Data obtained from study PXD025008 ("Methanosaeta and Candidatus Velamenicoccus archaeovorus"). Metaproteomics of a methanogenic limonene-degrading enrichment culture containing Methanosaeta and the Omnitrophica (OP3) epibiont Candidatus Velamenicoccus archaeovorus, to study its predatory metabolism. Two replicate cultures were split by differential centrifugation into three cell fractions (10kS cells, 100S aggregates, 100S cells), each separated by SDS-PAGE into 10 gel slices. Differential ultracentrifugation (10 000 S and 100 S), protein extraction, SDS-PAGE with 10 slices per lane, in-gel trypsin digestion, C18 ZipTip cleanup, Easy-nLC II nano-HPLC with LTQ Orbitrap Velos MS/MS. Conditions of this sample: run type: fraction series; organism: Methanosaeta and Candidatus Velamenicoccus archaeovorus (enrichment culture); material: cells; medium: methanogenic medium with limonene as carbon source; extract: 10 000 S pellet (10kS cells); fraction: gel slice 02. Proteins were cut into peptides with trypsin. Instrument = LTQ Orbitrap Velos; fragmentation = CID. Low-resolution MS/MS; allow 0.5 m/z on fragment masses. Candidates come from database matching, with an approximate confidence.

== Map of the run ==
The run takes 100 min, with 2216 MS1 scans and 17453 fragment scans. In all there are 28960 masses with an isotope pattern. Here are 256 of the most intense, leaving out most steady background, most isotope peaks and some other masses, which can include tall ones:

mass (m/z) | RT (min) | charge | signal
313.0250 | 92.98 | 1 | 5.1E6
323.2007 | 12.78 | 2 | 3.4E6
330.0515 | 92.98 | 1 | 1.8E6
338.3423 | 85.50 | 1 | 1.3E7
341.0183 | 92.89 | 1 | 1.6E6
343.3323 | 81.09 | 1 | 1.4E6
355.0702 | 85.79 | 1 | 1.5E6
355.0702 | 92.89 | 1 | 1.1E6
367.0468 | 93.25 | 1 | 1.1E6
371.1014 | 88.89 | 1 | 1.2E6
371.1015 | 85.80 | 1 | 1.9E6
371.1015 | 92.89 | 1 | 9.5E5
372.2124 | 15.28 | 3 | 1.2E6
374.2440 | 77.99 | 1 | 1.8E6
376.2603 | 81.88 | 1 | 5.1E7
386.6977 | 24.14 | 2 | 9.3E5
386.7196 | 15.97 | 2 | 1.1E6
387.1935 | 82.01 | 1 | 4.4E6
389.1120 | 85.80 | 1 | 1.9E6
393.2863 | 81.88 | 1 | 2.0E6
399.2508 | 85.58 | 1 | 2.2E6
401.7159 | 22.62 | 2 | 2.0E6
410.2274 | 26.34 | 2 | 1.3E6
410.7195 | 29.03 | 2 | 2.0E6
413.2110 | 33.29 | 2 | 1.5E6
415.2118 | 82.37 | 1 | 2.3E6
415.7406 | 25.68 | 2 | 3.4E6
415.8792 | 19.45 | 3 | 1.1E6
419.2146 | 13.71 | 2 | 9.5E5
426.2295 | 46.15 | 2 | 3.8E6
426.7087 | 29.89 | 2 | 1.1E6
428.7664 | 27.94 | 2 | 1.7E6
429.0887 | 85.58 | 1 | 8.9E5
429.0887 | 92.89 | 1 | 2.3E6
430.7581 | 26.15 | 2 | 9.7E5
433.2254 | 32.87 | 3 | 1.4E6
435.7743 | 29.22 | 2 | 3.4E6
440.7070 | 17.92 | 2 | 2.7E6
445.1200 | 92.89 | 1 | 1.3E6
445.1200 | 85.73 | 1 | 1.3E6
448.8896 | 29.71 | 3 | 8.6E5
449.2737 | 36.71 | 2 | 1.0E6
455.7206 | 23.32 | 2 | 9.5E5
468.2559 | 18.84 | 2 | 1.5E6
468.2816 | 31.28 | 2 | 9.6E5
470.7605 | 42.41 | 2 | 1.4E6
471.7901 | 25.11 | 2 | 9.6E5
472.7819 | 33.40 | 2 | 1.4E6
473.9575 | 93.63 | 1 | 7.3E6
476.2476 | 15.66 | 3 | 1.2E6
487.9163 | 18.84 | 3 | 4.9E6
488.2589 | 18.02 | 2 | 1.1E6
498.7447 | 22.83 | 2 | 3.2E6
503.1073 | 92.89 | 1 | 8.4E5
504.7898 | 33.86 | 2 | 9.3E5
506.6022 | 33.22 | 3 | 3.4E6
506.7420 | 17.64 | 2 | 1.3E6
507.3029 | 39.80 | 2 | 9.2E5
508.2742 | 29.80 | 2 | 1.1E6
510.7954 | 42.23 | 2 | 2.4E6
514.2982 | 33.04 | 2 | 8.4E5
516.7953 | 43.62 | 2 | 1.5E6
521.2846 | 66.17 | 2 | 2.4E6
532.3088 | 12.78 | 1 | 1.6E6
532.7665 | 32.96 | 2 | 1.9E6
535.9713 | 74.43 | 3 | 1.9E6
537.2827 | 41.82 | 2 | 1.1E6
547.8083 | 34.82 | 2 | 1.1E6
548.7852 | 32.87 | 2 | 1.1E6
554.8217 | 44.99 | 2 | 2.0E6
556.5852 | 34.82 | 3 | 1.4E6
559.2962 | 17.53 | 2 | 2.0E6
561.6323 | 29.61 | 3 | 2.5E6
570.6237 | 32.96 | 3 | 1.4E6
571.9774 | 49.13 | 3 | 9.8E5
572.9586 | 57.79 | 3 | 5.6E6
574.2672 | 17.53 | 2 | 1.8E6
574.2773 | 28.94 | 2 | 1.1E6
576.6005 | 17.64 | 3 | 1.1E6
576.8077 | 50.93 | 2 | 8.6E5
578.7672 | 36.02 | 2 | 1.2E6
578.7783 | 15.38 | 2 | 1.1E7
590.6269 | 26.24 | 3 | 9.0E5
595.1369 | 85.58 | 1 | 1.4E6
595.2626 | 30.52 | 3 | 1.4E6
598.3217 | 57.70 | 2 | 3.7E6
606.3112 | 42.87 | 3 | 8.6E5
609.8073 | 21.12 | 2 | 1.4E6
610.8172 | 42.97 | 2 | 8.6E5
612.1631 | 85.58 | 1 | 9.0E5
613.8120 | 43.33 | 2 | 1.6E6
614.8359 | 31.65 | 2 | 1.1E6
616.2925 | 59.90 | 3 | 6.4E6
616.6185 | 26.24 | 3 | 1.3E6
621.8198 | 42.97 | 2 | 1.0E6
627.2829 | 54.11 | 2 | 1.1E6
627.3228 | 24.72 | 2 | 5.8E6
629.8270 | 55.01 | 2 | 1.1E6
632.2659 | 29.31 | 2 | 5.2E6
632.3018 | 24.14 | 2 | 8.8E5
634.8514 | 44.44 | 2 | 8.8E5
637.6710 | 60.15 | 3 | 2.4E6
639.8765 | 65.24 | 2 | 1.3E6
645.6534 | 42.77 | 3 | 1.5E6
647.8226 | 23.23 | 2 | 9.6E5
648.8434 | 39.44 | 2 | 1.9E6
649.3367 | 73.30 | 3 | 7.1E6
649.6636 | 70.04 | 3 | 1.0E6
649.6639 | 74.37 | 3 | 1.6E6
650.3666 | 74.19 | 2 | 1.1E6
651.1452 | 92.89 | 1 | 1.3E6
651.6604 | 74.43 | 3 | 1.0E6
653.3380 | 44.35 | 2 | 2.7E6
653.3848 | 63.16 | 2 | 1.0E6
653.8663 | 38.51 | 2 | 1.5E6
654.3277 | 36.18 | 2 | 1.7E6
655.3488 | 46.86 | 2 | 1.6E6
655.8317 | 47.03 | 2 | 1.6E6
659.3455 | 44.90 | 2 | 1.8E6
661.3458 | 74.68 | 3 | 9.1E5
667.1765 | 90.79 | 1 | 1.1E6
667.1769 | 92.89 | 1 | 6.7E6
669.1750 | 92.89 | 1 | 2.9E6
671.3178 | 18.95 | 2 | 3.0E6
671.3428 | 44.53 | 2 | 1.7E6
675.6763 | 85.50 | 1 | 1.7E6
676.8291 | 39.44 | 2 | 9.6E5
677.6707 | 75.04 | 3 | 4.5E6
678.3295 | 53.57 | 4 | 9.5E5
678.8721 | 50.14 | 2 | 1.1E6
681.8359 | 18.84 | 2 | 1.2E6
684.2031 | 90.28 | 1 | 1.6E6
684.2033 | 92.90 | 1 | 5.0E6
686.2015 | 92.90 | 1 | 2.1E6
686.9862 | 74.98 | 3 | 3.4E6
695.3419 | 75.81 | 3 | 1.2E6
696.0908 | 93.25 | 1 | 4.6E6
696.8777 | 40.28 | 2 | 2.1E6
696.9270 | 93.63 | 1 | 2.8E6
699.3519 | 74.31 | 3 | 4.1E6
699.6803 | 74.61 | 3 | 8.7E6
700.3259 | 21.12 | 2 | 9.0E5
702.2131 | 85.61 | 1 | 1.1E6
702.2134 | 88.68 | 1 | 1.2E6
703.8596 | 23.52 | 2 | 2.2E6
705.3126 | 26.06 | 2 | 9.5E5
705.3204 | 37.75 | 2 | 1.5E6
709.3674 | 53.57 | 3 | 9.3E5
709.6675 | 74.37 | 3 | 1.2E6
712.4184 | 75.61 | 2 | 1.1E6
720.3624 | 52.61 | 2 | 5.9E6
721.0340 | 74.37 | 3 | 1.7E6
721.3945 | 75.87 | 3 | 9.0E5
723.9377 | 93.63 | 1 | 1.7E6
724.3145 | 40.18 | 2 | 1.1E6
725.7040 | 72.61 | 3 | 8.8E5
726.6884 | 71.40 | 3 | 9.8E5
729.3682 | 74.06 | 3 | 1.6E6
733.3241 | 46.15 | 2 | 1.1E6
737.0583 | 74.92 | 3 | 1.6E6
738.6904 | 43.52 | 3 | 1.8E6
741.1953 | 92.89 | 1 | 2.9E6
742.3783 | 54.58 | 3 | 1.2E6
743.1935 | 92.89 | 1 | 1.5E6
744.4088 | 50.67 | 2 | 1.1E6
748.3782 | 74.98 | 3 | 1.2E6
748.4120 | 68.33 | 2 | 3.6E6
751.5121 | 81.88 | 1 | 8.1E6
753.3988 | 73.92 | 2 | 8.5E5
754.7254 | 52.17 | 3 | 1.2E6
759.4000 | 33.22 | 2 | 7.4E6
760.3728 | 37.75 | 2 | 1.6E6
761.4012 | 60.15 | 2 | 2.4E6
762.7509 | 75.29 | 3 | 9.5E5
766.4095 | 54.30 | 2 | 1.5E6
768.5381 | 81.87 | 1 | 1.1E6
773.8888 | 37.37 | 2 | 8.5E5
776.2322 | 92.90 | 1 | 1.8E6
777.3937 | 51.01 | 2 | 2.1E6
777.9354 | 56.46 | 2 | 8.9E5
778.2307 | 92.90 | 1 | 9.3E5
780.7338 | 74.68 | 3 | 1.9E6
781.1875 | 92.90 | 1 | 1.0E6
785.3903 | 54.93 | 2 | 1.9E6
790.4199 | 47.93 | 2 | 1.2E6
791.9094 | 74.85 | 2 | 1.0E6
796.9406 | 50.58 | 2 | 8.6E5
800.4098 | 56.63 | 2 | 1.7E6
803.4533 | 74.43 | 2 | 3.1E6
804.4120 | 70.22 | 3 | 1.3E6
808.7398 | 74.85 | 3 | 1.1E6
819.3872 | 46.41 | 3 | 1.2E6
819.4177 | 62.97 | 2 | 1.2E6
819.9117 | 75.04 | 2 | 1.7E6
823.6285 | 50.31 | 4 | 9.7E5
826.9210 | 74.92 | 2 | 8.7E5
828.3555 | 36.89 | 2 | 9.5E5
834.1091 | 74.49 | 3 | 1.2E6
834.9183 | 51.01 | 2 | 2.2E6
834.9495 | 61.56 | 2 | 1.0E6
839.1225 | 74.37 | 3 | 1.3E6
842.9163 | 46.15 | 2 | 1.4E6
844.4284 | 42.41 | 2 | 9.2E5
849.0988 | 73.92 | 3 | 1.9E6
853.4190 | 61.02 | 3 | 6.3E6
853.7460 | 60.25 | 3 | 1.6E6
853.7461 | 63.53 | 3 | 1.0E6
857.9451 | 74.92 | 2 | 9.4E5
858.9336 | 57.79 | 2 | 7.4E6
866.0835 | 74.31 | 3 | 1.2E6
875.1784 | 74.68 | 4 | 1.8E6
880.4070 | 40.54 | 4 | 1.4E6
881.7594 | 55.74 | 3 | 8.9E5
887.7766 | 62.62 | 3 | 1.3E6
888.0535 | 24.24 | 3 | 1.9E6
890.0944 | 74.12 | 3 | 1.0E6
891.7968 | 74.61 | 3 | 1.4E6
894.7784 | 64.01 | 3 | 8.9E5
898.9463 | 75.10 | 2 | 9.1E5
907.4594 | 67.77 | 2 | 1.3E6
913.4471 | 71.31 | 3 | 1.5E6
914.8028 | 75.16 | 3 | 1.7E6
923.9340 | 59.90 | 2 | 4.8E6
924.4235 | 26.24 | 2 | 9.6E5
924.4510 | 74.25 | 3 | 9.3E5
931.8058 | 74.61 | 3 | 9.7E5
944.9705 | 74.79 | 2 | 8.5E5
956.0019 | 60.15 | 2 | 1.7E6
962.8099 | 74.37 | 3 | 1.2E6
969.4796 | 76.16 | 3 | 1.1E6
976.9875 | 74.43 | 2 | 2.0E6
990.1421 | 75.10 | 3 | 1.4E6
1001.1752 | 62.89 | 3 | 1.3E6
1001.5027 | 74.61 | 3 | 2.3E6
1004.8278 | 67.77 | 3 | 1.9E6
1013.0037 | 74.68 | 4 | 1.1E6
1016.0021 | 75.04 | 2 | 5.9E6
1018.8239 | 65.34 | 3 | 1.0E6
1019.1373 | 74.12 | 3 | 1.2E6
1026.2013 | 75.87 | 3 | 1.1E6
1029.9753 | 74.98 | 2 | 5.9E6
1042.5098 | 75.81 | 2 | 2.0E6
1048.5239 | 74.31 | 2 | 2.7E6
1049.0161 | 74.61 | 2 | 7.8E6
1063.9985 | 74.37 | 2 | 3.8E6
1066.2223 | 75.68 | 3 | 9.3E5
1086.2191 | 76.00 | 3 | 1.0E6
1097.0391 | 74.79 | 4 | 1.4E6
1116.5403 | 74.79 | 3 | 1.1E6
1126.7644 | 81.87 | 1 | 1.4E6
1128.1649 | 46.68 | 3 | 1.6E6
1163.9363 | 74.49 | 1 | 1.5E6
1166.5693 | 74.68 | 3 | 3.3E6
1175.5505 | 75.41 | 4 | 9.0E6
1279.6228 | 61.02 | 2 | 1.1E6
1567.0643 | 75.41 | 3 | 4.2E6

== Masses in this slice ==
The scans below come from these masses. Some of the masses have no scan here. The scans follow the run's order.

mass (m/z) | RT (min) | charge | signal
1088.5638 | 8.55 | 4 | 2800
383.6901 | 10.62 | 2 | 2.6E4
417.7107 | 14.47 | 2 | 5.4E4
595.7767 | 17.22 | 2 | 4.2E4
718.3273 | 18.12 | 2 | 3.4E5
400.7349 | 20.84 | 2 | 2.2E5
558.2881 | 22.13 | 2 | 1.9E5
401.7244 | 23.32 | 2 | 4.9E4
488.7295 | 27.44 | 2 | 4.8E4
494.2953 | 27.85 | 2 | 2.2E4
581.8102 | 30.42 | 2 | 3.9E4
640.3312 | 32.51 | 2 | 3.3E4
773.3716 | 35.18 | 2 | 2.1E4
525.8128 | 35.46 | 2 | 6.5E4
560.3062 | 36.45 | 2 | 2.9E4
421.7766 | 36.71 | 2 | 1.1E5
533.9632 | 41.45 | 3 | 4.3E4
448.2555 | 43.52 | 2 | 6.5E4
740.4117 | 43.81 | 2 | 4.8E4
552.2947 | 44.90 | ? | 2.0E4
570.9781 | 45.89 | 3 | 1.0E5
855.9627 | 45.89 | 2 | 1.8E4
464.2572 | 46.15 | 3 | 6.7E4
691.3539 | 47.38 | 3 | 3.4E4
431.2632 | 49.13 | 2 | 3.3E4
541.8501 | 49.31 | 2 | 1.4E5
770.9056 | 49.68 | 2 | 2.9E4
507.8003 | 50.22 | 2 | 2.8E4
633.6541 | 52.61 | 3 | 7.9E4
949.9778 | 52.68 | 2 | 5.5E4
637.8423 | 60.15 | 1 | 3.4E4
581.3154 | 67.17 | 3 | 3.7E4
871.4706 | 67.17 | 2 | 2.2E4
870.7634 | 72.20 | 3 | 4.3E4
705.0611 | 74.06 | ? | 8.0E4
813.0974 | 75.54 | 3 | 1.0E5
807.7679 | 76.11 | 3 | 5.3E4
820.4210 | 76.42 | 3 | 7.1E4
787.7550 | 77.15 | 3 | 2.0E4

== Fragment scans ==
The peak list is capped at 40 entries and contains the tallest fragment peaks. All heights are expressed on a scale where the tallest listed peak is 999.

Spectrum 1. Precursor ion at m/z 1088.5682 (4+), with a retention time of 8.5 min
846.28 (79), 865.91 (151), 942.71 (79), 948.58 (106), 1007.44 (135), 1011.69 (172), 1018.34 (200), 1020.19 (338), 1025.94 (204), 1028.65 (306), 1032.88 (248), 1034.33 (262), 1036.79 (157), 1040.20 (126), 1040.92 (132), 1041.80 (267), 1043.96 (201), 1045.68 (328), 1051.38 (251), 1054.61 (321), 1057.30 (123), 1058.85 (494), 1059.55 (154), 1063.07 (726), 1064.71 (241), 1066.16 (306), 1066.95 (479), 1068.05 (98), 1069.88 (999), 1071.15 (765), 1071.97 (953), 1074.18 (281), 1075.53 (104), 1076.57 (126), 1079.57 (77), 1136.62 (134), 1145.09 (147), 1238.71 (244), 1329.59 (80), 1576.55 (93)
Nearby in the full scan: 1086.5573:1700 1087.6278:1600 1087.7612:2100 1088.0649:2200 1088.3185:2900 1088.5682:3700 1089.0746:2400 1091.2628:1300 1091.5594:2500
Assignments: no assignments
Candidate: no reliable match

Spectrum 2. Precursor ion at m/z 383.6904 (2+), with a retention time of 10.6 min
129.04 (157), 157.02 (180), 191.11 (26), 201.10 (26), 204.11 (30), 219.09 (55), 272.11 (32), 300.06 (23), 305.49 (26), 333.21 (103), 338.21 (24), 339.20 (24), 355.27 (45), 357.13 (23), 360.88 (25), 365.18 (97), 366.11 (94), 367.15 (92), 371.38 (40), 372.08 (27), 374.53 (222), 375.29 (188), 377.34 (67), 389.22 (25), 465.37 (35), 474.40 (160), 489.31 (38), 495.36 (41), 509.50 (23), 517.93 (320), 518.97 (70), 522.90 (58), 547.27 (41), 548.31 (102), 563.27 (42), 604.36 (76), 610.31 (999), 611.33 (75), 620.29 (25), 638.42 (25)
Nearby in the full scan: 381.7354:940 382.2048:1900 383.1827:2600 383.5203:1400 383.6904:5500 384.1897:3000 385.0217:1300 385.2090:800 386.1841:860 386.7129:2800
Assignments:
y2: 204.11
y4: 495.36
y5: 610.31
b2: 157.02
b3: 272.11
b5: 563.27
b6: 620.29
a2 or y1-18: 129.04
prec-18(2+): 374.53
y5 isotope: 611.33
Candidate: GVDQYGK 99%

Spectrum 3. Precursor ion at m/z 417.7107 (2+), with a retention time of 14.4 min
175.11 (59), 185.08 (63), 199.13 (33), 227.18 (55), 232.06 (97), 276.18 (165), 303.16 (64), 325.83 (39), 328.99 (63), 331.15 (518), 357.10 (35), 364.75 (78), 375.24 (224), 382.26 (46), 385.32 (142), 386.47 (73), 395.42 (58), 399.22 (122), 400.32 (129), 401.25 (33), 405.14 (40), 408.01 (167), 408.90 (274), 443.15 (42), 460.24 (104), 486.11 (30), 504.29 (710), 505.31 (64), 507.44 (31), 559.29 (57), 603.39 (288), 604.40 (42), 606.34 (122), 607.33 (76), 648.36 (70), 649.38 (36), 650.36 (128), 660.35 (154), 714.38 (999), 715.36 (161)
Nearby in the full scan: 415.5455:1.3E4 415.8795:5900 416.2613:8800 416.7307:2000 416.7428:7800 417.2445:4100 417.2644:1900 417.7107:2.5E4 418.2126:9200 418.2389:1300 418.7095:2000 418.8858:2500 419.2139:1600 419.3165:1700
Assignments:
y1: 175.11
y2: 276.18
y3: 375.24
y4: 504.29
y5: 603.39
b2: 232.06
b3: 331.15
b4: 460.24
b5: 559.29
a3: 303.16
y6 or b6: 660.35
prec-18(2+): 408.90
y4 isotope: 505.31
y5 isotope: 604.40
Candidate: C[Propionamide]GVEVTR 99%

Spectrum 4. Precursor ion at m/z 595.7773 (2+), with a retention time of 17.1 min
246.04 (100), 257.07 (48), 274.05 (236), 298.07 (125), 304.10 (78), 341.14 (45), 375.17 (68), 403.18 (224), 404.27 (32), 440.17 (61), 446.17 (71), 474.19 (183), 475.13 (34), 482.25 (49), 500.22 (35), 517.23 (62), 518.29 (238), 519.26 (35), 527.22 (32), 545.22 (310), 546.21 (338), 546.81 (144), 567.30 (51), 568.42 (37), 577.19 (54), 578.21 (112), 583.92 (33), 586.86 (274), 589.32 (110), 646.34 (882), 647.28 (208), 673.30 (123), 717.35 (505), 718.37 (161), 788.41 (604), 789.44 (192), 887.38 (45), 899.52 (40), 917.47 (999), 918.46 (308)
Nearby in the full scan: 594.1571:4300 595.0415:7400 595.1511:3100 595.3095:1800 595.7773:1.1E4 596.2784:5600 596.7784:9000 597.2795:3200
Assignments:
y2: 304.10
y4: 518.29
y5: 589.32
y6: 646.34
y7: 717.35
y8: 788.41
y9: 917.47
y10(2+): 546.21
b2: 274.05
b4: 474.19
b5: 545.22
b7: 673.30
b9: 887.38
y4-18: 500.22
y9-18: 899.52
b2-17: 257.07
b5-18: 527.22
a2: 246.04
a3: 375.17
a4: 446.17
a5: 517.23
b3 or y3: 403.18
prec-18(2+): 586.86
b4 isotope: 475.13
y4 isotope: 519.26
y6 isotope: 647.28
y7 isotope: 718.37
y8 isotope: 789.44
y9 isotope: 918.46
Candidate: VC[Propionamide]EAAGADVER 99%

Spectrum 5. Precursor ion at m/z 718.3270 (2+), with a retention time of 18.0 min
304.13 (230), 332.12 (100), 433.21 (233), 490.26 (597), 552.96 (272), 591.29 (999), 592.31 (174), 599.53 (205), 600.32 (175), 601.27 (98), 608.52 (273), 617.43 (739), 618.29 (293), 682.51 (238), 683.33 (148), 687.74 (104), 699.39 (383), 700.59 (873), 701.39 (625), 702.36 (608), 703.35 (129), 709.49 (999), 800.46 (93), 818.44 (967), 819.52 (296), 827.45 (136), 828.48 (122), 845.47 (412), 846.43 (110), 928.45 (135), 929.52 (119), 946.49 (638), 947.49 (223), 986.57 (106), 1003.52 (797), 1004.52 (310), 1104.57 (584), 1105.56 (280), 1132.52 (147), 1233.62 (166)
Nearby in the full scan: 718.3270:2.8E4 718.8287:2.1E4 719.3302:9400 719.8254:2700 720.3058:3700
Assignments:
y5: 591.29
y7: 818.44
y8: 946.49
y9: 1003.52
y10: 1104.57
y10(2+): 552.96
y11: 1233.62
y11(2+): 617.43
b3: 332.12
b6: 618.29
b8: 845.47
b11: 1132.52
y7-18: 800.46
y11-18(2+): 608.52
b7-18: 699.39
b8-18: 827.45
a3 or y2: 304.13
b4 or y3: 433.21
y4 or b5: 490.26
b9-18 or y8-18: 928.45
y9-17 or b10-17: 986.57
prec-18(2+): 709.49
y5 isotope: 592.31
y7 isotope: 819.52
b8 isotope: 846.43
y8 isotope: 947.49
y9 isotope: 1004.52
y10 isotope: 1105.56
Candidate: AMETGQVQTGEER 99%

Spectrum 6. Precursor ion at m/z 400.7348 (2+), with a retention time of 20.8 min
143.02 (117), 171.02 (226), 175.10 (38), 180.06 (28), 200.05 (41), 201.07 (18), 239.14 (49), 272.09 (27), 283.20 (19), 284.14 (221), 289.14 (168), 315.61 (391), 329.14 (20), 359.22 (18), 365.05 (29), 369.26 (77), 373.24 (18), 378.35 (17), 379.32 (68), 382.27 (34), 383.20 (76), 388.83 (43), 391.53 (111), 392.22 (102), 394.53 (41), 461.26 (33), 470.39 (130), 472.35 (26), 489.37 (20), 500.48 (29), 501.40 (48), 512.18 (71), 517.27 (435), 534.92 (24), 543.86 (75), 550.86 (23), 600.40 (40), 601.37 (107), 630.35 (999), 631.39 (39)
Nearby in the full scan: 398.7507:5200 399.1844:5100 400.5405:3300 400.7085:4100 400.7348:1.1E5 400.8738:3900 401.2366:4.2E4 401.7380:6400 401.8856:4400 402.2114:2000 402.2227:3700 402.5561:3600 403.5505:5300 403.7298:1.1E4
Assignments:
y1: 175.10
y2: 289.14
y4: 517.27
y5: 630.35
y5(2+): 315.61
b2: 171.02
b3: 284.14
b5: 512.18
y2-17: 272.09
a2: 143.02
prec-18(2+): 391.53
y5 isotope: 631.39
Candidate: AVLDLNR 85%

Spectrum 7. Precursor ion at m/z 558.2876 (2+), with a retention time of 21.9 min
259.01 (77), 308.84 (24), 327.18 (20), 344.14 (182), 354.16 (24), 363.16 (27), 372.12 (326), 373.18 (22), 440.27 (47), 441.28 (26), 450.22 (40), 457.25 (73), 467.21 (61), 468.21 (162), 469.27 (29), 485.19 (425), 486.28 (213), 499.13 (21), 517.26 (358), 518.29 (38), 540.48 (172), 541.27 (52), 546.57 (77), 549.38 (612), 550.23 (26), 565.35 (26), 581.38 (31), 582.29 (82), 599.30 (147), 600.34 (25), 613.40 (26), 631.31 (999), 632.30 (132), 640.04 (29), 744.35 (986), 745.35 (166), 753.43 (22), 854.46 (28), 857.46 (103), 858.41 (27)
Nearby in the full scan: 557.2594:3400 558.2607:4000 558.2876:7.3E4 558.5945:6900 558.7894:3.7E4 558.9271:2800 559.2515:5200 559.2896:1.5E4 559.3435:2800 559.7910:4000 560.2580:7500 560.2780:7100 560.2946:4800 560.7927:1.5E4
Assignments:
y3: 363.16
y5: 517.26
y6: 631.31
y7: 744.35
y8: 857.46
b4: 372.12
b5: 485.19
b6: 599.30
b8: 753.43
b9: 854.46
y5-18: 499.13
b4-18: 354.16
b5-18: 467.21
b5-17: 468.21
b6-18: 581.38
b6-17: 582.29
a4: 344.14
a5: 457.25
prec-18(2+): 549.38
b4 isotope: 373.18
b5-17 isotope: 469.27
y5 isotope: 518.29
b6 isotope: 600.34
y6 isotope: 632.30
y7 isotope: 745.35
y8 isotope: 858.41
Candidate: GSNLINPGTDK 99%

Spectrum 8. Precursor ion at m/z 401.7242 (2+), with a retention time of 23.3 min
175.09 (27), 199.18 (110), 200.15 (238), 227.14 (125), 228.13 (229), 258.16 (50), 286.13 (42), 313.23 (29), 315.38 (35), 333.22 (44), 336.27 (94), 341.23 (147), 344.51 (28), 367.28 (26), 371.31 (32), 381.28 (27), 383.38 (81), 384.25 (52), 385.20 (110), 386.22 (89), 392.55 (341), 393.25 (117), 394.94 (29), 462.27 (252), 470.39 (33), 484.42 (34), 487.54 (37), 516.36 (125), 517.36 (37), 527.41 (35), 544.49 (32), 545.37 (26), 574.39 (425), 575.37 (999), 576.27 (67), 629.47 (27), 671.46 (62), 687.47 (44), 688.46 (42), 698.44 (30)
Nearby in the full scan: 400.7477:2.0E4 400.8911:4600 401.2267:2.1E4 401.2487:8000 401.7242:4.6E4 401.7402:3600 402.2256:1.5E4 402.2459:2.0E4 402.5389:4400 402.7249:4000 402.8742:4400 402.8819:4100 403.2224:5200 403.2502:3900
Assignments:
y1: 175.09
y3: 333.22
y4: 462.27
y5: 575.37
b2: 228.13
b3: 341.23
b4: 470.39
y6-17: 671.46
a2: 200.15
a3: 313.23
prec-18(2+): 392.55
y5 isotope: 576.27
Candidate: NLLEASR 95%

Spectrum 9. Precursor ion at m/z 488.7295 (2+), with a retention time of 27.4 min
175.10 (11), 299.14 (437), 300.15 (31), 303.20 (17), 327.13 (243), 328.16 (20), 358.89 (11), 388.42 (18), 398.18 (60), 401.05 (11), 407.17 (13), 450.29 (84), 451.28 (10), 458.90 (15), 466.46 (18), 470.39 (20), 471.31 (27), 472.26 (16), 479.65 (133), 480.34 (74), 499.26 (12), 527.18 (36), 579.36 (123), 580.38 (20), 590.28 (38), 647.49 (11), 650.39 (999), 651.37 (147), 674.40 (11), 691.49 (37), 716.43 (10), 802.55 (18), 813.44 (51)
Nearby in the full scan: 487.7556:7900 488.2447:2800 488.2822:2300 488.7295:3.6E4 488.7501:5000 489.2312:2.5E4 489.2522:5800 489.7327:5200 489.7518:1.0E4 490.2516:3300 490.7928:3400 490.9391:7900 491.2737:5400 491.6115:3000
Assignments:
y2: 303.20
y3: 450.29
y4: 579.36
y5: 650.39
y6: 813.44
b2: 327.13
b3: 398.18
b4: 527.18
a2: 299.14
prec-18(2+): 479.65
y3 isotope: 451.28
y4 isotope: 580.38
y5 isotope: 651.37
Candidate: YYAEFQR 99%

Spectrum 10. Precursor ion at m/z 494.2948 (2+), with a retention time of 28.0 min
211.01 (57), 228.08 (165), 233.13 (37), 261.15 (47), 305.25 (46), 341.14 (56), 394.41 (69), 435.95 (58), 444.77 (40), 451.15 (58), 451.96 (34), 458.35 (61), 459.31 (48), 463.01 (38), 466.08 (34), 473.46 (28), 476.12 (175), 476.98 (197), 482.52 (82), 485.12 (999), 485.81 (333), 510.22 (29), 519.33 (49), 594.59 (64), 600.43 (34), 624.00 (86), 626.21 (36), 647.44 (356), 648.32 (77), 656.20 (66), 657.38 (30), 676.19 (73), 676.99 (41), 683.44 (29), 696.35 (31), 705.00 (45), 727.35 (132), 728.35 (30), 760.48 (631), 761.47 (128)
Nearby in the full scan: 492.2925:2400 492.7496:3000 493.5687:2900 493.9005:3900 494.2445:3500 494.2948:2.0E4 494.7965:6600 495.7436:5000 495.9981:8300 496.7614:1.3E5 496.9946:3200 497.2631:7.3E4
Assignments:
y3: 305.25
y5: 519.33
y6: 647.44
y7: 760.48
b2: 228.08
b3: 341.14
b6: 683.44
b2-17: 211.01
prec-18(2+): 485.12
y6 isotope: 648.32
y7 isotope: 761.47
Candidate: VQIQTLTGK 98%

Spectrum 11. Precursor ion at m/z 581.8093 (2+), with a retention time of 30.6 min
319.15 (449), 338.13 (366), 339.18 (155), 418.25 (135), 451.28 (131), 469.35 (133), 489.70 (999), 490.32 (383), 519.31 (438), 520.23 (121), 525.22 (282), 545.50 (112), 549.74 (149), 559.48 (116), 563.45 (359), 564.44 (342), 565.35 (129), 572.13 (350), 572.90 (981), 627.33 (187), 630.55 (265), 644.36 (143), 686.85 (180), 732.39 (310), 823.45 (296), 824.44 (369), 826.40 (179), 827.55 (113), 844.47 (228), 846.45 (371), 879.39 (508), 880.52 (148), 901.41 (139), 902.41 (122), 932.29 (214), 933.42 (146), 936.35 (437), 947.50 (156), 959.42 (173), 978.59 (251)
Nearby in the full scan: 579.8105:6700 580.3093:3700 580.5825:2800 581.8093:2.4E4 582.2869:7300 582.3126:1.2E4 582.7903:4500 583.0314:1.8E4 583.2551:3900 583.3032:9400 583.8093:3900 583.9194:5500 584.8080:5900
Assignments:
y3: 319.15
y4: 418.25
y5: 519.31
y7: 732.39
y8: 879.39
y9: 978.59
y9(2+): 489.70
y10(2+): 525.22
b6: 644.36
b8: 844.47
b9: 959.42
b6-17: 627.33
b8-18: 826.40
prec-18(2+): 572.90
y5 isotope: 520.23
b8-18 isotope: 827.55
y8 isotope: 880.52
Candidate: LAVM[Oxidation]NVTVN[Deamidated]GK 99%

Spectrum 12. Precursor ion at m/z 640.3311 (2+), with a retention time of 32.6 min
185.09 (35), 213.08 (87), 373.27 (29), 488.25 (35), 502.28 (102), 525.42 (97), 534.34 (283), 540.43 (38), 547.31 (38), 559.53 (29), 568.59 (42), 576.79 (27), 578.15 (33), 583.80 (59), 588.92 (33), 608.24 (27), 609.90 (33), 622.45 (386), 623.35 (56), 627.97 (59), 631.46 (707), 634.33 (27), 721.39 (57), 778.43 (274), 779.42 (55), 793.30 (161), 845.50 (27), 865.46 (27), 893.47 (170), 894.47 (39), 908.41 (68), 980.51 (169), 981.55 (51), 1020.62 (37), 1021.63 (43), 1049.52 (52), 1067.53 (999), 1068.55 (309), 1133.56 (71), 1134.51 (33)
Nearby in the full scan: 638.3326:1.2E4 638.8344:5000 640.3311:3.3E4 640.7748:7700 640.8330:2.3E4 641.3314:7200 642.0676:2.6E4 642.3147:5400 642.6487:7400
Assignments:
y3: 373.27
y4: 547.31
y5: 634.33
y6: 721.39
y7: 778.43
y8: 893.47
y9: 980.51
y10: 1067.53
y10(2+): 534.34
y11(2+): 583.80
b2: 213.08
b5: 502.28
b10: 1020.62
b11: 1133.56
y10-18: 1049.52
y10-18(2+): 525.42
a2: 185.09
prec-18(2+): 631.46
y7 isotope: 779.42
y8 isotope: 894.47
y9 isotope: 981.55
y10 isotope: 1068.55
b11 isotope: 1134.51
Candidate: LVSSDGSSC[Propionamide]LLK 99%

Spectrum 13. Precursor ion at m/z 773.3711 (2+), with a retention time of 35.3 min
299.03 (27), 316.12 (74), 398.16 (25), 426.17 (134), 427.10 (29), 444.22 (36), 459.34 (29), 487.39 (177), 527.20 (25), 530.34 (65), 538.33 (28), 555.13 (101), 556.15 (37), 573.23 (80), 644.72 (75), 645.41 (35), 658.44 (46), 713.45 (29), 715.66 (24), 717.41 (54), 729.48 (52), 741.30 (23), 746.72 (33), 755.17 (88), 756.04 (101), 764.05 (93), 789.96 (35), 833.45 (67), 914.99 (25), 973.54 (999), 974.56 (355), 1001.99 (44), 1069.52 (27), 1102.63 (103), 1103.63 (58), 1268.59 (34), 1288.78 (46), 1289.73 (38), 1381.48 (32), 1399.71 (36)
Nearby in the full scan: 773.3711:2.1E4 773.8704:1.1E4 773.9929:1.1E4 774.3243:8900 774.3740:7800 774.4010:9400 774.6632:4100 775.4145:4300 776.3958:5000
Assignments:
y4: 459.34
y5: 530.34
y6: 658.44
y7: 729.48
y9: 973.54
y9(2+): 487.39
y10: 1102.63
y11: 1288.78
b3: 444.22
b4: 573.23
b3-18: 426.17
b4-18: 555.13
b9-18: 1069.52
b11-18: 1268.59
prec-18(2+): 764.05
y9 isotope: 974.56
y10 isotope: 1103.63
y11 isotope: 1289.73
Candidate: EQWEPM[Oxidation]AQAQALK 99%

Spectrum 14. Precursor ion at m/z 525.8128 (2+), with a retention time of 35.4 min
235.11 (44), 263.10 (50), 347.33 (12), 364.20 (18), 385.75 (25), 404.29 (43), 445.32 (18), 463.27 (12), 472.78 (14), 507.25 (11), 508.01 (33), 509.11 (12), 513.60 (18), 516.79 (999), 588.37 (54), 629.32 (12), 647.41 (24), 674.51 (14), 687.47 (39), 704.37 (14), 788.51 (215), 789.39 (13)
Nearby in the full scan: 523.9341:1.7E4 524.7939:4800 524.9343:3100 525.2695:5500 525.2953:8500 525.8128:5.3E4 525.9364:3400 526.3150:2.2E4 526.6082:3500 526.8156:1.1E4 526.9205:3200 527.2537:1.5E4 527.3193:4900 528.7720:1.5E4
Assignments:
y4: 404.29
y6: 588.37
y7: 687.47
y8: 788.51
b2: 263.10
b6: 647.41
b7: 704.37
y8-18(2+): 385.75
a2: 235.11
prec-18(2+): 516.79
y8 isotope: 789.39
Candidate: VYTVALGTVK 99%

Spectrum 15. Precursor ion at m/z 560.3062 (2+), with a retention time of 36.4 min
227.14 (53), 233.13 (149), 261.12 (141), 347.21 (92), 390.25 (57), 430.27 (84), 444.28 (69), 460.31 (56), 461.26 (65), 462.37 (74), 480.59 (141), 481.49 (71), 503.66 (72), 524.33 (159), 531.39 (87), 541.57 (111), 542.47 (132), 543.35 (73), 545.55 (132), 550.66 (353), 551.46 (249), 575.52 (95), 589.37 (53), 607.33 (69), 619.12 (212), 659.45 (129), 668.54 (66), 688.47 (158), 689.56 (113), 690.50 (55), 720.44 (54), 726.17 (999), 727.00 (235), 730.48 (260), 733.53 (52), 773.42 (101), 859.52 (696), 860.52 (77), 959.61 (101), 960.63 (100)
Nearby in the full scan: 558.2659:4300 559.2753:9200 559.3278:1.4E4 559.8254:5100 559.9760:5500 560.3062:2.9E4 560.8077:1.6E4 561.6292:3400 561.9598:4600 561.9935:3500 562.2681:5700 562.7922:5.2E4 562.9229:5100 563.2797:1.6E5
Assignments:
y3: 347.21
y4: 460.31
y5: 531.39
y6: 659.45
y7: 730.48
y8: 859.52
y8(2+): 430.27
b2: 261.12
b3: 390.25
b4: 461.26
b5: 589.37
b7: 773.42
b4-17: 444.28
a2: 233.13
y8 isotope: 860.52
Candidate: LFEAQAIAEK 99%

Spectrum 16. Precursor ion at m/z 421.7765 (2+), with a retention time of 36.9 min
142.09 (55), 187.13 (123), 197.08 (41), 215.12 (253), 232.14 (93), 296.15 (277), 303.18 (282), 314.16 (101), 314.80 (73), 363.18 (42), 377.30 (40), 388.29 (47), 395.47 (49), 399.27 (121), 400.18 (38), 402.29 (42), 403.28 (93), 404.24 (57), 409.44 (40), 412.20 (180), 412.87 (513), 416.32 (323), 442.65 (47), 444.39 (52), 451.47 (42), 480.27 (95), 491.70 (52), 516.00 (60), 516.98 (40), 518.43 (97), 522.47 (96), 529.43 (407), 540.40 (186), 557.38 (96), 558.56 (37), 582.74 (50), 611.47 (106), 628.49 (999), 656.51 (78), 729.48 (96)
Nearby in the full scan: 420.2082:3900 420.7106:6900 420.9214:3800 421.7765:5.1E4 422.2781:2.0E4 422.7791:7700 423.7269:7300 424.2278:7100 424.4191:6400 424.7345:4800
Assignments:
y2: 232.14
y3: 303.18
y4: 416.32
y5: 529.43
y6: 628.49
y6(2+): 314.80
y7: 729.48
b2: 215.12
b3: 314.16
b5: 540.40
b6: 611.47
b2-18: 197.08
b3-18: 296.15
b4-18: 409.44
b5-18: 522.47
a2: 187.13
y4-17 or a4: 399.27
prec-18(2+): 412.87
Candidate: ITVLLAGR 99%

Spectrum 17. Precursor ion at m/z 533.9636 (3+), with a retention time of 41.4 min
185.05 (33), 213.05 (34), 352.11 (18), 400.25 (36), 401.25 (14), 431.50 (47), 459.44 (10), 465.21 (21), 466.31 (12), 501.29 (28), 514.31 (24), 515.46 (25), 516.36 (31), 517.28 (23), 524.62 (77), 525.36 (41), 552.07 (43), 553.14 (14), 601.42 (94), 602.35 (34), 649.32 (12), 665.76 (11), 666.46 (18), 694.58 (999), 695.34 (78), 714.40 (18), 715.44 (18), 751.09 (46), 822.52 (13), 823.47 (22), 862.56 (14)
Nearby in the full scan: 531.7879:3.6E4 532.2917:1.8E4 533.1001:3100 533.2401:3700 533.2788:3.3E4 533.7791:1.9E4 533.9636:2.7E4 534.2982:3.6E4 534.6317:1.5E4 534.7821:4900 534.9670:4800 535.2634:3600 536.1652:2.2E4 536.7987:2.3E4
Assignments:
y9(2+): 552.07
y10(2+): 601.42
y12(2+): 694.58
y13(2+): 751.09
b2: 213.05
y4-18: 516.36
a2: 185.05
Candidate: VIGEVTPEKIEMVR 90%

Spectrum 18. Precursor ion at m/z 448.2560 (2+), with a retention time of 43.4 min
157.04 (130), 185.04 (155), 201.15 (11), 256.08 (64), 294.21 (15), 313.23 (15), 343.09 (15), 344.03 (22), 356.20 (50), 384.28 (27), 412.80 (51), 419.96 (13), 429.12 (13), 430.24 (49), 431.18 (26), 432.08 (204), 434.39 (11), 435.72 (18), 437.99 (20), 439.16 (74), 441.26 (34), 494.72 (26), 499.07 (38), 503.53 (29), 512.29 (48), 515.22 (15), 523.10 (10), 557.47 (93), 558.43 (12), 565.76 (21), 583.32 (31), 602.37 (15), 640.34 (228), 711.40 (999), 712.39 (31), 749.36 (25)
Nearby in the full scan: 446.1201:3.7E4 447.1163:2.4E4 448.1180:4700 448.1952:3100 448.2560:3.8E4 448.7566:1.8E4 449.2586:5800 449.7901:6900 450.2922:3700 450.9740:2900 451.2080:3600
Assignments:
y2: 294.21
y3: 441.26
y4: 512.29
y5: 583.32
y6: 640.34
y7: 711.40
y8(2+): 412.80
b2: 185.04
b3: 256.08
b4: 313.23
b5: 384.28
b7: 602.37
b8: 749.36
a2: 157.04
prec-18(2+): 439.16
y7 isotope: 712.39
Candidate: ALAGAAFFK 99%

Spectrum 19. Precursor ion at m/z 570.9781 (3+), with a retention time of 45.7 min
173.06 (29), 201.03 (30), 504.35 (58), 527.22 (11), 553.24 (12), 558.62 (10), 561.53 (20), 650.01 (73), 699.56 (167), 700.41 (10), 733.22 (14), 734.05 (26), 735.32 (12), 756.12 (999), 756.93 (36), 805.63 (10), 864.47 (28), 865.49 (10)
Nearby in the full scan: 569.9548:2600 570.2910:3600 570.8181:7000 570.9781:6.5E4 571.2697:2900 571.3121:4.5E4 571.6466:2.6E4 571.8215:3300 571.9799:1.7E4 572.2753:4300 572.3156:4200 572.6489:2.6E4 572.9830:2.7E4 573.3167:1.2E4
Assignments:
y11(2+): 650.01
y12(2+): 699.56
y13(2+): 756.12
y13(3+): 504.35
b2: 201.03
a2: 173.06
Candidate: TVIVNMDLAHQTLQK 90%

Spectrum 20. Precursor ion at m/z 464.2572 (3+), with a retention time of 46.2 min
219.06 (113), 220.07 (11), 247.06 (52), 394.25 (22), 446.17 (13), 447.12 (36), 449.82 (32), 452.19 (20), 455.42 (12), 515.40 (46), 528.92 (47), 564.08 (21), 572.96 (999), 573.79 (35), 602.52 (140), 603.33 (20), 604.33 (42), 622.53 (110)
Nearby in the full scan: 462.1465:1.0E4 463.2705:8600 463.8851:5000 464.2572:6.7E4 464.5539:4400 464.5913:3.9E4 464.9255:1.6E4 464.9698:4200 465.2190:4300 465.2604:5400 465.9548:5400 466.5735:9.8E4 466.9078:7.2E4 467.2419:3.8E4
Assignments:
y7(2+): 394.25
y9(2+): 515.40
y10(2+): 572.96
y11(2+): 622.53
b2: 247.06
b5: 604.33
y8-18(2+): 449.82
a2: 219.06
Candidate: FVDIEGIDNLKK 90%

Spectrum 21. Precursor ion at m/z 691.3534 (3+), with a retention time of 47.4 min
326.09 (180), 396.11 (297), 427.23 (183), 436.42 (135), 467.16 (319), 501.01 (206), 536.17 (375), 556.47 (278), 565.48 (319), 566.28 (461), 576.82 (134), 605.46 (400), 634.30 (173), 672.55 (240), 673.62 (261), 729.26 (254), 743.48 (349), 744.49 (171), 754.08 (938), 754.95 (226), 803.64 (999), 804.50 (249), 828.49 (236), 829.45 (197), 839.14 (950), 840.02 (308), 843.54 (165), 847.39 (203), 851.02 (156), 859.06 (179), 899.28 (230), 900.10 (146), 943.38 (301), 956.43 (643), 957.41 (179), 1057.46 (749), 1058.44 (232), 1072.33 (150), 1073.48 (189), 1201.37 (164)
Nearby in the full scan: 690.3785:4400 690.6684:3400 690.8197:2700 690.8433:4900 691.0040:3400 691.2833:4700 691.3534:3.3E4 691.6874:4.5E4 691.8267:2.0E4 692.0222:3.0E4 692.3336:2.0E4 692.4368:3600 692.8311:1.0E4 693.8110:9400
Assignments:
y6: 743.48
y7(2+): 436.42
y8(2+): 501.01
y9(2+): 565.48
y11(2+): 672.55
y12(2+): 754.08
y13(2+): 803.64
y13(3+): 536.17
y14(2+): 839.14
y15(3+): 605.46
b3: 396.11
b4: 467.16
b5: 566.28
b6: 729.26
b7: 828.49
b8: 943.38
b9: 1072.33
b10: 1201.37
y9-18(2+) or b14-18(3+): 556.47
y6 isotope: 744.49
Candidate: [Gln->pyro-Glu]-QFHAVYVDEEKNQLIQK 99%

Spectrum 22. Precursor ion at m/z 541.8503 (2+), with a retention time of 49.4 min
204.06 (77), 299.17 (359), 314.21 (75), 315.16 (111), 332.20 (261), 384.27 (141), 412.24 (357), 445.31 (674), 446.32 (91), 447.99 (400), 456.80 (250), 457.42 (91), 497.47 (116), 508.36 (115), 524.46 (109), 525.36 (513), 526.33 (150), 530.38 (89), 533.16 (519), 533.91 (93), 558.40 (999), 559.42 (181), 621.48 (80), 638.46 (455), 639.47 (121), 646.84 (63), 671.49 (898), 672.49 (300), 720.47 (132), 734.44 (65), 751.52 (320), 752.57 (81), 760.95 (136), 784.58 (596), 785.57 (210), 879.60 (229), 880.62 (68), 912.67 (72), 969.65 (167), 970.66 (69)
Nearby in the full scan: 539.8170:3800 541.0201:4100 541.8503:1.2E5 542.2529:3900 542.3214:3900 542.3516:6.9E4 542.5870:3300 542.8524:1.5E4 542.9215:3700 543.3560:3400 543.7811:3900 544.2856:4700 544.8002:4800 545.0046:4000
Assignments:
y2: 204.06
y3: 332.20
y4: 445.31
y5: 558.40
y6: 671.49
y7: 784.58
y8: 912.67
y8(2+): 456.80
y9: 969.65
b3: 299.17
b4: 412.24
b5: 525.36
b6: 638.46
b7: 751.52
b8: 879.60
y3-18: 314.21
y3-17: 315.16
b5-17: 508.36
b6-17: 621.48
b7-17: 734.44
a4: 384.27
prec-18(2+): 533.16
y4 isotope: 446.32
b5 isotope: 526.33
y5 isotope: 559.42
b6 isotope: 639.47
y6 isotope: 672.49
b7 isotope: 752.57
y7 isotope: 785.57
b8 isotope: 880.62
y9 isotope: 970.66
Candidate: IGQLILLQGK 99%

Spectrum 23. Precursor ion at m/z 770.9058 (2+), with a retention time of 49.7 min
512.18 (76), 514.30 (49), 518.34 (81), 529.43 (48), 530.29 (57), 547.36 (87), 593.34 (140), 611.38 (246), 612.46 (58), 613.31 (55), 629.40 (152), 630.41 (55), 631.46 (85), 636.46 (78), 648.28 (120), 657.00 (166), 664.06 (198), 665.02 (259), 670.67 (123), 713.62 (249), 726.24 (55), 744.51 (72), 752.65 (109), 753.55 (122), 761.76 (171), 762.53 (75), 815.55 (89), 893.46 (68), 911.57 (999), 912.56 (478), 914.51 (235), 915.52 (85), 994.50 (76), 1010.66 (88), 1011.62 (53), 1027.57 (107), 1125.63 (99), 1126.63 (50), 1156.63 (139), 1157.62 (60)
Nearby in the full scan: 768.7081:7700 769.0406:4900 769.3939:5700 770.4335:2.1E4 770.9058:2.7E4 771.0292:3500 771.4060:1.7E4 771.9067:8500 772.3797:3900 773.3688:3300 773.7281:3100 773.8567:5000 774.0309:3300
Assignments:
y5: 547.36
y6: 648.28
y8: 914.51
y9: 1027.57
y10: 1156.63
y12(2+): 657.00
y13(2+): 713.62
b5: 514.30
b8: 893.46
b9: 994.50
y5-18: 529.43
y5-17: 530.29
y6-17: 631.46
y9-17: 1010.66
prec-18(2+): 761.76
y8 isotope: 915.52
y9-17 isotope: 1011.62
y10 isotope: 1157.62
Candidate: DLGVELHETPVGFK 99%

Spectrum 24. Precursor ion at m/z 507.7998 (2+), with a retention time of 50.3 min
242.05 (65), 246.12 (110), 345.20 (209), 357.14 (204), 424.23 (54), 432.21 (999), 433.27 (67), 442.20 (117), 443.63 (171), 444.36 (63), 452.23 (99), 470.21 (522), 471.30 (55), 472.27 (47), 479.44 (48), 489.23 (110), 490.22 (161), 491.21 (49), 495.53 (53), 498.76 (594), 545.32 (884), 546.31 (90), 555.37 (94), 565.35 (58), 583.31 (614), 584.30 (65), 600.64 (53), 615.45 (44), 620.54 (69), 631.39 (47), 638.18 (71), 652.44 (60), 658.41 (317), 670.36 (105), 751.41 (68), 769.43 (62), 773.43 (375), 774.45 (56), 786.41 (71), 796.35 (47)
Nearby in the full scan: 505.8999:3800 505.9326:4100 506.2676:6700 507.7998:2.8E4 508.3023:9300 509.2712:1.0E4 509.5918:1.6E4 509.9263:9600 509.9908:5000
Assignments:
y2: 246.12
y3: 345.20
y4: 432.21
y5: 545.32
y6: 658.41
y7: 773.43
y8(2+): 443.63
b3: 242.05
b4: 357.14
b5: 470.21
b6: 583.31
b7: 670.36
b8: 769.43
b5-18: 452.23
b6-18: 565.35
b7-18: 652.44
b8-18: 751.41
a5: 442.20
prec-18(2+): 498.76
y4 isotope: 433.27
b5 isotope: 471.30
y5 isotope: 546.31
b6 isotope: 584.30
y7 isotope: 774.45
Candidate: AGLDLISVAR 99%

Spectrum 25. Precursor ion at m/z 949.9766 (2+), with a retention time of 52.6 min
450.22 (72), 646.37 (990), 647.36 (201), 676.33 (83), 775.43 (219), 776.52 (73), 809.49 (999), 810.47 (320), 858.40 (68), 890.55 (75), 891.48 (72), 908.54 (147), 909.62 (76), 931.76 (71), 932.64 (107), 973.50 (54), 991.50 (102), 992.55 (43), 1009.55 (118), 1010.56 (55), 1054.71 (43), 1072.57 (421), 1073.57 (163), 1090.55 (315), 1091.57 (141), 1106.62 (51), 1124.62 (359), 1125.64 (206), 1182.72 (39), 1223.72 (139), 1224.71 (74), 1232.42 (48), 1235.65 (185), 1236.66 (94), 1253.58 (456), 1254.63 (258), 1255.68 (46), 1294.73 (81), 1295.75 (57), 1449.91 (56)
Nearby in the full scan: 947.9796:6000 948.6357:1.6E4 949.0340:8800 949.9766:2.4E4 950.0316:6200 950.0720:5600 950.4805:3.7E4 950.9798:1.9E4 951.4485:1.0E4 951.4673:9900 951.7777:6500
Assignments:
y4: 450.22
y6: 646.37
y7: 809.49
y8: 908.54
y9: 1009.55
y10: 1124.62
y11: 1223.72
y12: 1294.73
b6: 676.33
b7: 775.43
b9: 991.50
b10: 1090.55
b11: 1253.58
b13: 1449.91
y10-18: 1106.62
b9-18: 973.50
b10-18: 1072.57
b11-18: 1235.65
y6 isotope: 647.36
y7 isotope: 810.47
y8 isotope: 909.62
y9 isotope: 1010.56
b10 isotope: 1091.57
y10 isotope: 1125.64
y11 isotope: 1224.71
b11-18 isotope: 1236.66
b11 isotope: 1254.63
y12 isotope: 1295.75
Candidate: ALYEQAVDTVYPVSSTR 99%

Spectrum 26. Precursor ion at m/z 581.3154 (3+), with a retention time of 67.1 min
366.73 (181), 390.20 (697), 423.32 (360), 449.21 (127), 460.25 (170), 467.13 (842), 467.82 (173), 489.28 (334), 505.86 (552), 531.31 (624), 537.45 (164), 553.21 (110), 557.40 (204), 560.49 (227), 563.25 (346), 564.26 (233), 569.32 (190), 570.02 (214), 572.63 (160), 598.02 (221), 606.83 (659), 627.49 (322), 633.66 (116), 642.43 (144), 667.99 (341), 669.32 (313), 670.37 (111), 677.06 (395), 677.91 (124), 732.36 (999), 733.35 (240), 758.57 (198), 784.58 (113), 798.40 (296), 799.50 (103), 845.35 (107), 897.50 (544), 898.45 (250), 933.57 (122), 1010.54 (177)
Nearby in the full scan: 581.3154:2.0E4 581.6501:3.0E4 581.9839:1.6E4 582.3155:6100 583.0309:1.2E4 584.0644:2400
Assignments:
y4: 390.20
y5: 489.28
y8: 732.36
y8(2+): 366.73
y9: 845.35
y9(2+): 423.32
y11(2+): 537.45
y15(2+): 758.57
b6: 669.32
b7: 798.40
b8: 897.50
b8(2+): 449.21
b9: 1010.54
b9(2+): 505.86
b10(2+): 563.25
b12(2+): 627.49
b13(2+): 677.06
b16(2+): 784.58
b13-18(2+): 667.99
b6 isotope: 670.37
y8 isotope: 733.35
b7 isotope: 799.50
b8 isotope: 898.45
Candidate: IIEELAEVLN[Deamidated]GAVGASR 98%

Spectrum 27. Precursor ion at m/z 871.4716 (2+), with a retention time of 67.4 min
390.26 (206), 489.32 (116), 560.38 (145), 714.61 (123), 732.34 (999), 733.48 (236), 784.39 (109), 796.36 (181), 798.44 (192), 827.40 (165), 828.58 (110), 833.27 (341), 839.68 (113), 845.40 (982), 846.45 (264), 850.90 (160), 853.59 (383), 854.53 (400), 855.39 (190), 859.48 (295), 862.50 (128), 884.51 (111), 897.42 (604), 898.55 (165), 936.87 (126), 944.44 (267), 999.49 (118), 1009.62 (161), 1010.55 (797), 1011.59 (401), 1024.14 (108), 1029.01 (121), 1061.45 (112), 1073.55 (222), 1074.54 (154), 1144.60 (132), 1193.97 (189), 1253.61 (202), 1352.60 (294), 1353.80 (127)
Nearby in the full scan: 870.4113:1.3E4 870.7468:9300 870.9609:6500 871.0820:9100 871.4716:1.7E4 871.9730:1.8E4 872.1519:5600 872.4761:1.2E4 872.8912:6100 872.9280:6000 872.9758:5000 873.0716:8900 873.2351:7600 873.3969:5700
The same neutral mass as scan 26, at another charge and at about the same time. Shared peaks include that scan's b7, b8, b9, y4, y5, y8 and y9.
Assignments:
y4: 390.26
y5: 489.32
y6: 560.38
y8: 732.34
y9: 845.40
y10: 944.44
y11: 1073.55
y12: 1144.60
b7: 798.44
b8: 897.42
b9: 1010.55
b12: 1253.61
b13: 1352.60
y9-18: 827.40
prec-18(2+): 862.50
y8 isotope: 733.48
y9-18 isotope: 828.58
y9 isotope: 846.45
b8 isotope: 898.55
b9 isotope: 1011.59
y11 isotope: 1074.54
b13 isotope: 1353.80
Candidate: IIEELAEVLN[Deamidated]GAVGASR 95%

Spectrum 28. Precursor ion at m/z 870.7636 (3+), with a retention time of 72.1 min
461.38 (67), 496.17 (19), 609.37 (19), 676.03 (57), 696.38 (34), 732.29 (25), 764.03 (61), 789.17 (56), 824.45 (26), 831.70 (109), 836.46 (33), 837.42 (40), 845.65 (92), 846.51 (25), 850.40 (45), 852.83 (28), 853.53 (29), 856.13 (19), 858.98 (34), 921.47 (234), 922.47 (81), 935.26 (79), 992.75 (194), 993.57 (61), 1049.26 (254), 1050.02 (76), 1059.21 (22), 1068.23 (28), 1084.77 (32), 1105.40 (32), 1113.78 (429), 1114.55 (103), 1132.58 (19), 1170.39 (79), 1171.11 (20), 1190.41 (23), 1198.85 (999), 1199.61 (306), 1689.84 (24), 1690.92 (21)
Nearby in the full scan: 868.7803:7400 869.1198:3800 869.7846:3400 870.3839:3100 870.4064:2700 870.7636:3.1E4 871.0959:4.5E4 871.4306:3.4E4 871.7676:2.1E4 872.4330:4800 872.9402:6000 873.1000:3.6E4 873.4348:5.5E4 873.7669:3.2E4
Assignments:
y6: 696.38
y7: 824.45
y8: 921.47
y8(2+): 461.38
y9: 1084.77
y11(2+): 676.03
y12(2+): 732.29
y13(2+): 789.17
y15(2+): 935.26
y16(2+): 992.75
y17(2+): 1049.26
y18(2+): 1113.78
y19(2+): 1170.39
y20(2+): 1198.85
b13(2+): 764.03
b14: 1689.84
b14(2+): 845.65
b18(2+): 1068.23
b6-18: 609.37
b8-18: 853.53
b14-18(2+): 836.46
b18-18(2+): 1059.21
y8 isotope: 922.47
b14 isotope: 1690.92
Candidate: TLGLELDEYLLHEYPQGYSVDR 99%

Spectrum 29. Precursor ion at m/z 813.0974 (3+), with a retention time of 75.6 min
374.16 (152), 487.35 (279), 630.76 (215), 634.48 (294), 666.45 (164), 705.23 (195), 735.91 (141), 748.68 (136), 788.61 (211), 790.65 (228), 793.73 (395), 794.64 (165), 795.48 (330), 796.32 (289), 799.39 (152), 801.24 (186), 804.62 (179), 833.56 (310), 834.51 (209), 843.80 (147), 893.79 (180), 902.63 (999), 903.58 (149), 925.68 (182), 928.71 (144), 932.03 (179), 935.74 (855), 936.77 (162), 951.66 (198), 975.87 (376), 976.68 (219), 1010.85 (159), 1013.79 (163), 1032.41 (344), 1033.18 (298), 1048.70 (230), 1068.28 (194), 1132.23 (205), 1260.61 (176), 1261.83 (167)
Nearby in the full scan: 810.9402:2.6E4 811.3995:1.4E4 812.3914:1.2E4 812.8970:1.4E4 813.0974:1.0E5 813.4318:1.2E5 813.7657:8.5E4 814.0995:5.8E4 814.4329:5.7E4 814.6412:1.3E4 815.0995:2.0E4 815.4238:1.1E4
Assignments:
y3: 374.16
y4: 487.35
y5: 634.48
y7: 833.56
b7: 788.61
b11: 1260.61
b12(2+): 666.45
b17(2+): 902.63
b19(2+): 1032.41
b20(2+): 1068.28
b21(2+): 1132.23
b17-18(2+): 893.79
y19(2+) or b9: 1048.70
y7 isotope: 834.51
Candidate: LLDM[Oxidation]GLEPYLVASSVQAFIAQR 90%

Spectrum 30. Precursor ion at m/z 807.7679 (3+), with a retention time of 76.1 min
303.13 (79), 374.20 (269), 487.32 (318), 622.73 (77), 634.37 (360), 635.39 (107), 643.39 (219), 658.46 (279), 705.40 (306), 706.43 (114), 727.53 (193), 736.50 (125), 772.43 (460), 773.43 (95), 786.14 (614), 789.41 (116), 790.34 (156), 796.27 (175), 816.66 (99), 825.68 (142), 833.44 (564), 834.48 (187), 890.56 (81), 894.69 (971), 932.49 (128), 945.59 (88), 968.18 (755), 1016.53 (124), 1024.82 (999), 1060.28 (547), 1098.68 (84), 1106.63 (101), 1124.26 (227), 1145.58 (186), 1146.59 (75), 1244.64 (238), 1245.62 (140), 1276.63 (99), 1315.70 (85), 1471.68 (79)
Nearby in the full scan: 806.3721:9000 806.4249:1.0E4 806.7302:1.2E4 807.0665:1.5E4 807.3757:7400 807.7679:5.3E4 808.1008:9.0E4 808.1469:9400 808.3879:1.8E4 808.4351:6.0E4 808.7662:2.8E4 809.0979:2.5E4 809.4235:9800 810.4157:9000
Relative to scan 29, the neutral mass is about 15.99 Da lighter. The peaks in common include that scan's y3, y4, y5 and y7. Shifted by that mass, divided by the ion's charge: that scan's b7 to 772.43, b11 to 1244.64, b12(2+) to 658.46, b17(2+) to 894.69, b19(2+) to 1024.82.
Assignments:
y2: 303.13
y3: 374.20
y4: 487.32
y5: 634.37
y6: 705.40
y7: 833.44
y8: 932.49
y10: 1106.63
y12: 1276.63
y15(2+): 825.68
b6: 643.39
b7: 772.43
b10: 1145.58
b11: 1244.64
b11(2+): 622.73
b12: 1315.70
b12(2+): 658.46
b17(2+): 894.69
b18(2+): 968.18
b19(2+): 1024.82
b20(2+): 1060.28
b21(2+): 1124.26
y15-18(2+): 816.66
b14-18: 1471.68
b14-18(2+): 736.50
b15-18(2+): 786.14
y5 isotope: 635.39
y6 isotope: 706.43
b7 isotope: 773.43
y7 isotope: 834.48
b10 isotope: 1146.59
b11 isotope: 1245.62
Candidate: LLDMGLEPYLVASSVQAFIAQR 99%

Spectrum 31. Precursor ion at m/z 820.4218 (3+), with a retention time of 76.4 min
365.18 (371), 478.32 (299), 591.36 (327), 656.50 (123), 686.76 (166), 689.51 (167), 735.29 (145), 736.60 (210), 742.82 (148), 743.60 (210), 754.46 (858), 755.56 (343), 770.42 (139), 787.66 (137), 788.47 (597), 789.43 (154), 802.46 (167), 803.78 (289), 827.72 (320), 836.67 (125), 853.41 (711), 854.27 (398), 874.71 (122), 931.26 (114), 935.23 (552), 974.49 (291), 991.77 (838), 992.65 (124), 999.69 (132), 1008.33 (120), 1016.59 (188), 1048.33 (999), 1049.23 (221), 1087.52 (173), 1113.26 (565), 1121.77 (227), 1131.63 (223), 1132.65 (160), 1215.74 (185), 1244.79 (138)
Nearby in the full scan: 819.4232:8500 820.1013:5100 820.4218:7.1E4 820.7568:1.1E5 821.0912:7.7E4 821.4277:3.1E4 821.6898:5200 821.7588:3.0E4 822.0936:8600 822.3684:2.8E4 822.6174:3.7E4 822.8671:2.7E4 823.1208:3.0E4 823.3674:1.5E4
Assignments:
y3: 365.18
y4: 478.32
y5: 591.36
y6: 754.46
y8: 1016.59
y9: 1131.63
y10: 1244.79
y11(2+): 686.76
y12(2+): 743.60
y13(2+): 836.67
y16(2+): 1008.33
y18(2+): 1113.26
b7: 788.47
b8: 974.49
b9: 1087.52
b10: 1215.74
b13(2+): 803.78
b15(2+): 935.23
b16(2+): 991.77
b17(2+): 1048.33
b18(2+): 1121.77
b7-18: 770.42
y7 or b14(2+): 853.41
y6 isotope: 755.56
b7 isotope: 789.43
y9 isotope: 1132.65
Candidate: FSPIEDVWLQLDYVYLLM[Oxidation]AK 99%

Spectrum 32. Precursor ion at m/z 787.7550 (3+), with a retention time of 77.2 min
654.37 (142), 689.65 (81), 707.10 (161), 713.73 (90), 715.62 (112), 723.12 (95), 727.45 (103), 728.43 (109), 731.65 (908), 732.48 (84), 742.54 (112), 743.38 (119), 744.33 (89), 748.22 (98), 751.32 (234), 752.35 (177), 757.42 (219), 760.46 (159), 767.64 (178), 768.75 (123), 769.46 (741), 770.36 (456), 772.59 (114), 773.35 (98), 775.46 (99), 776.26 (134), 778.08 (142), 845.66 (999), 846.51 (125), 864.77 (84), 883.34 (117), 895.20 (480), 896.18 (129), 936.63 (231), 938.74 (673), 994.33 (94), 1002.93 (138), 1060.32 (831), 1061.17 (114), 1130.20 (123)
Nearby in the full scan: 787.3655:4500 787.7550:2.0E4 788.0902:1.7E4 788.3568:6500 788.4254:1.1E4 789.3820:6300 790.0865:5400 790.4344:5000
Assignments:
y8: 936.63
y13(2+): 731.65
y15(2+): 845.66
y17(2+): 938.74
y19(2+): 1060.32
y16(2+) or b16(2+): 895.20
Candidate: IENESVDIPDDVVHLIAEIIK 90%

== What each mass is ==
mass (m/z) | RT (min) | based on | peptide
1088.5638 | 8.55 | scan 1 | unassigned
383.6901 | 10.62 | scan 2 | GVDQYGK
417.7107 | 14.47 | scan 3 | C[Propionamide]GVEVTR
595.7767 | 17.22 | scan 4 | VC[Propionamide]EAAGADVER
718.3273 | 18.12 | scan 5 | AMETGQVQTGEER
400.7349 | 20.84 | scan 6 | AVLDLNR
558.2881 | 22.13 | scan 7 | GSNLINPGTDK
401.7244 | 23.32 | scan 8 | NLLEASR
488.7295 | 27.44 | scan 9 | YYAEFQR
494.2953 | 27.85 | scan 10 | VQIQTLTGK
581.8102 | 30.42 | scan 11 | LAVM[Oxidation]NVTVN[Deamidated]GK
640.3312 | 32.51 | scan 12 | LVSSDGSSC[Propionamide]LLK
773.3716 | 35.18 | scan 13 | EQWEPM[Oxidation]AQAQALK
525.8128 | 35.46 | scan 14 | VYTVALGTVK
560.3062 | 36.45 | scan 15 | LFEAQAIAEK
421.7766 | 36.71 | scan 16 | ITVLLAGR
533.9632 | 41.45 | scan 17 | VIGEVTPEKIEMVR
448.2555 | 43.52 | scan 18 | ALAGAAFFK
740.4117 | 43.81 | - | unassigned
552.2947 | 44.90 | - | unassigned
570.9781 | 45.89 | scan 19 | TVIVNMDLAHQTLQK
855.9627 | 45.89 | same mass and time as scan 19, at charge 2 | TVIVNMDLAHQTLQK
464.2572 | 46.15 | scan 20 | FVDIEGIDNLKK
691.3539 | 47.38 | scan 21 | [Gln->pyro-Glu]-QFHAVYVDEEKNQLIQK
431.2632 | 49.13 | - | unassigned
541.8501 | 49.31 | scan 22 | IGQLILLQGK
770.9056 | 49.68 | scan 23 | DLGVELHETPVGFK
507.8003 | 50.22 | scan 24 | AGLDLISVAR
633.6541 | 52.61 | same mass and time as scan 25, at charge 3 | ALYEQAVDTVYPVSSTR
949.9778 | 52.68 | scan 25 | ALYEQAVDTVYPVSSTR
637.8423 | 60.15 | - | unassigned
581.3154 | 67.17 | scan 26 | IIEELAEVLN[Deamidated]GAVGASR
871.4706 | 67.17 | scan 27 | IIEELAEVLN[Deamidated]GAVGASR
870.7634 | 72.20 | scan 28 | TLGLELDEYLLHEYPQGYSVDR
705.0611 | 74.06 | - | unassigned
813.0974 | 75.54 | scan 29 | LLDM[Oxidation]GLEPYLVASSVQAFIAQR
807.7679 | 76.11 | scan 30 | LLDMGLEPYLVASSVQAFIAQR
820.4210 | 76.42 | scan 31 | FSPIEDVWLQLDYVYLLM[Oxidation]AK
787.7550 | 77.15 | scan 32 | IENESVDIPDDVVHLIAEIIK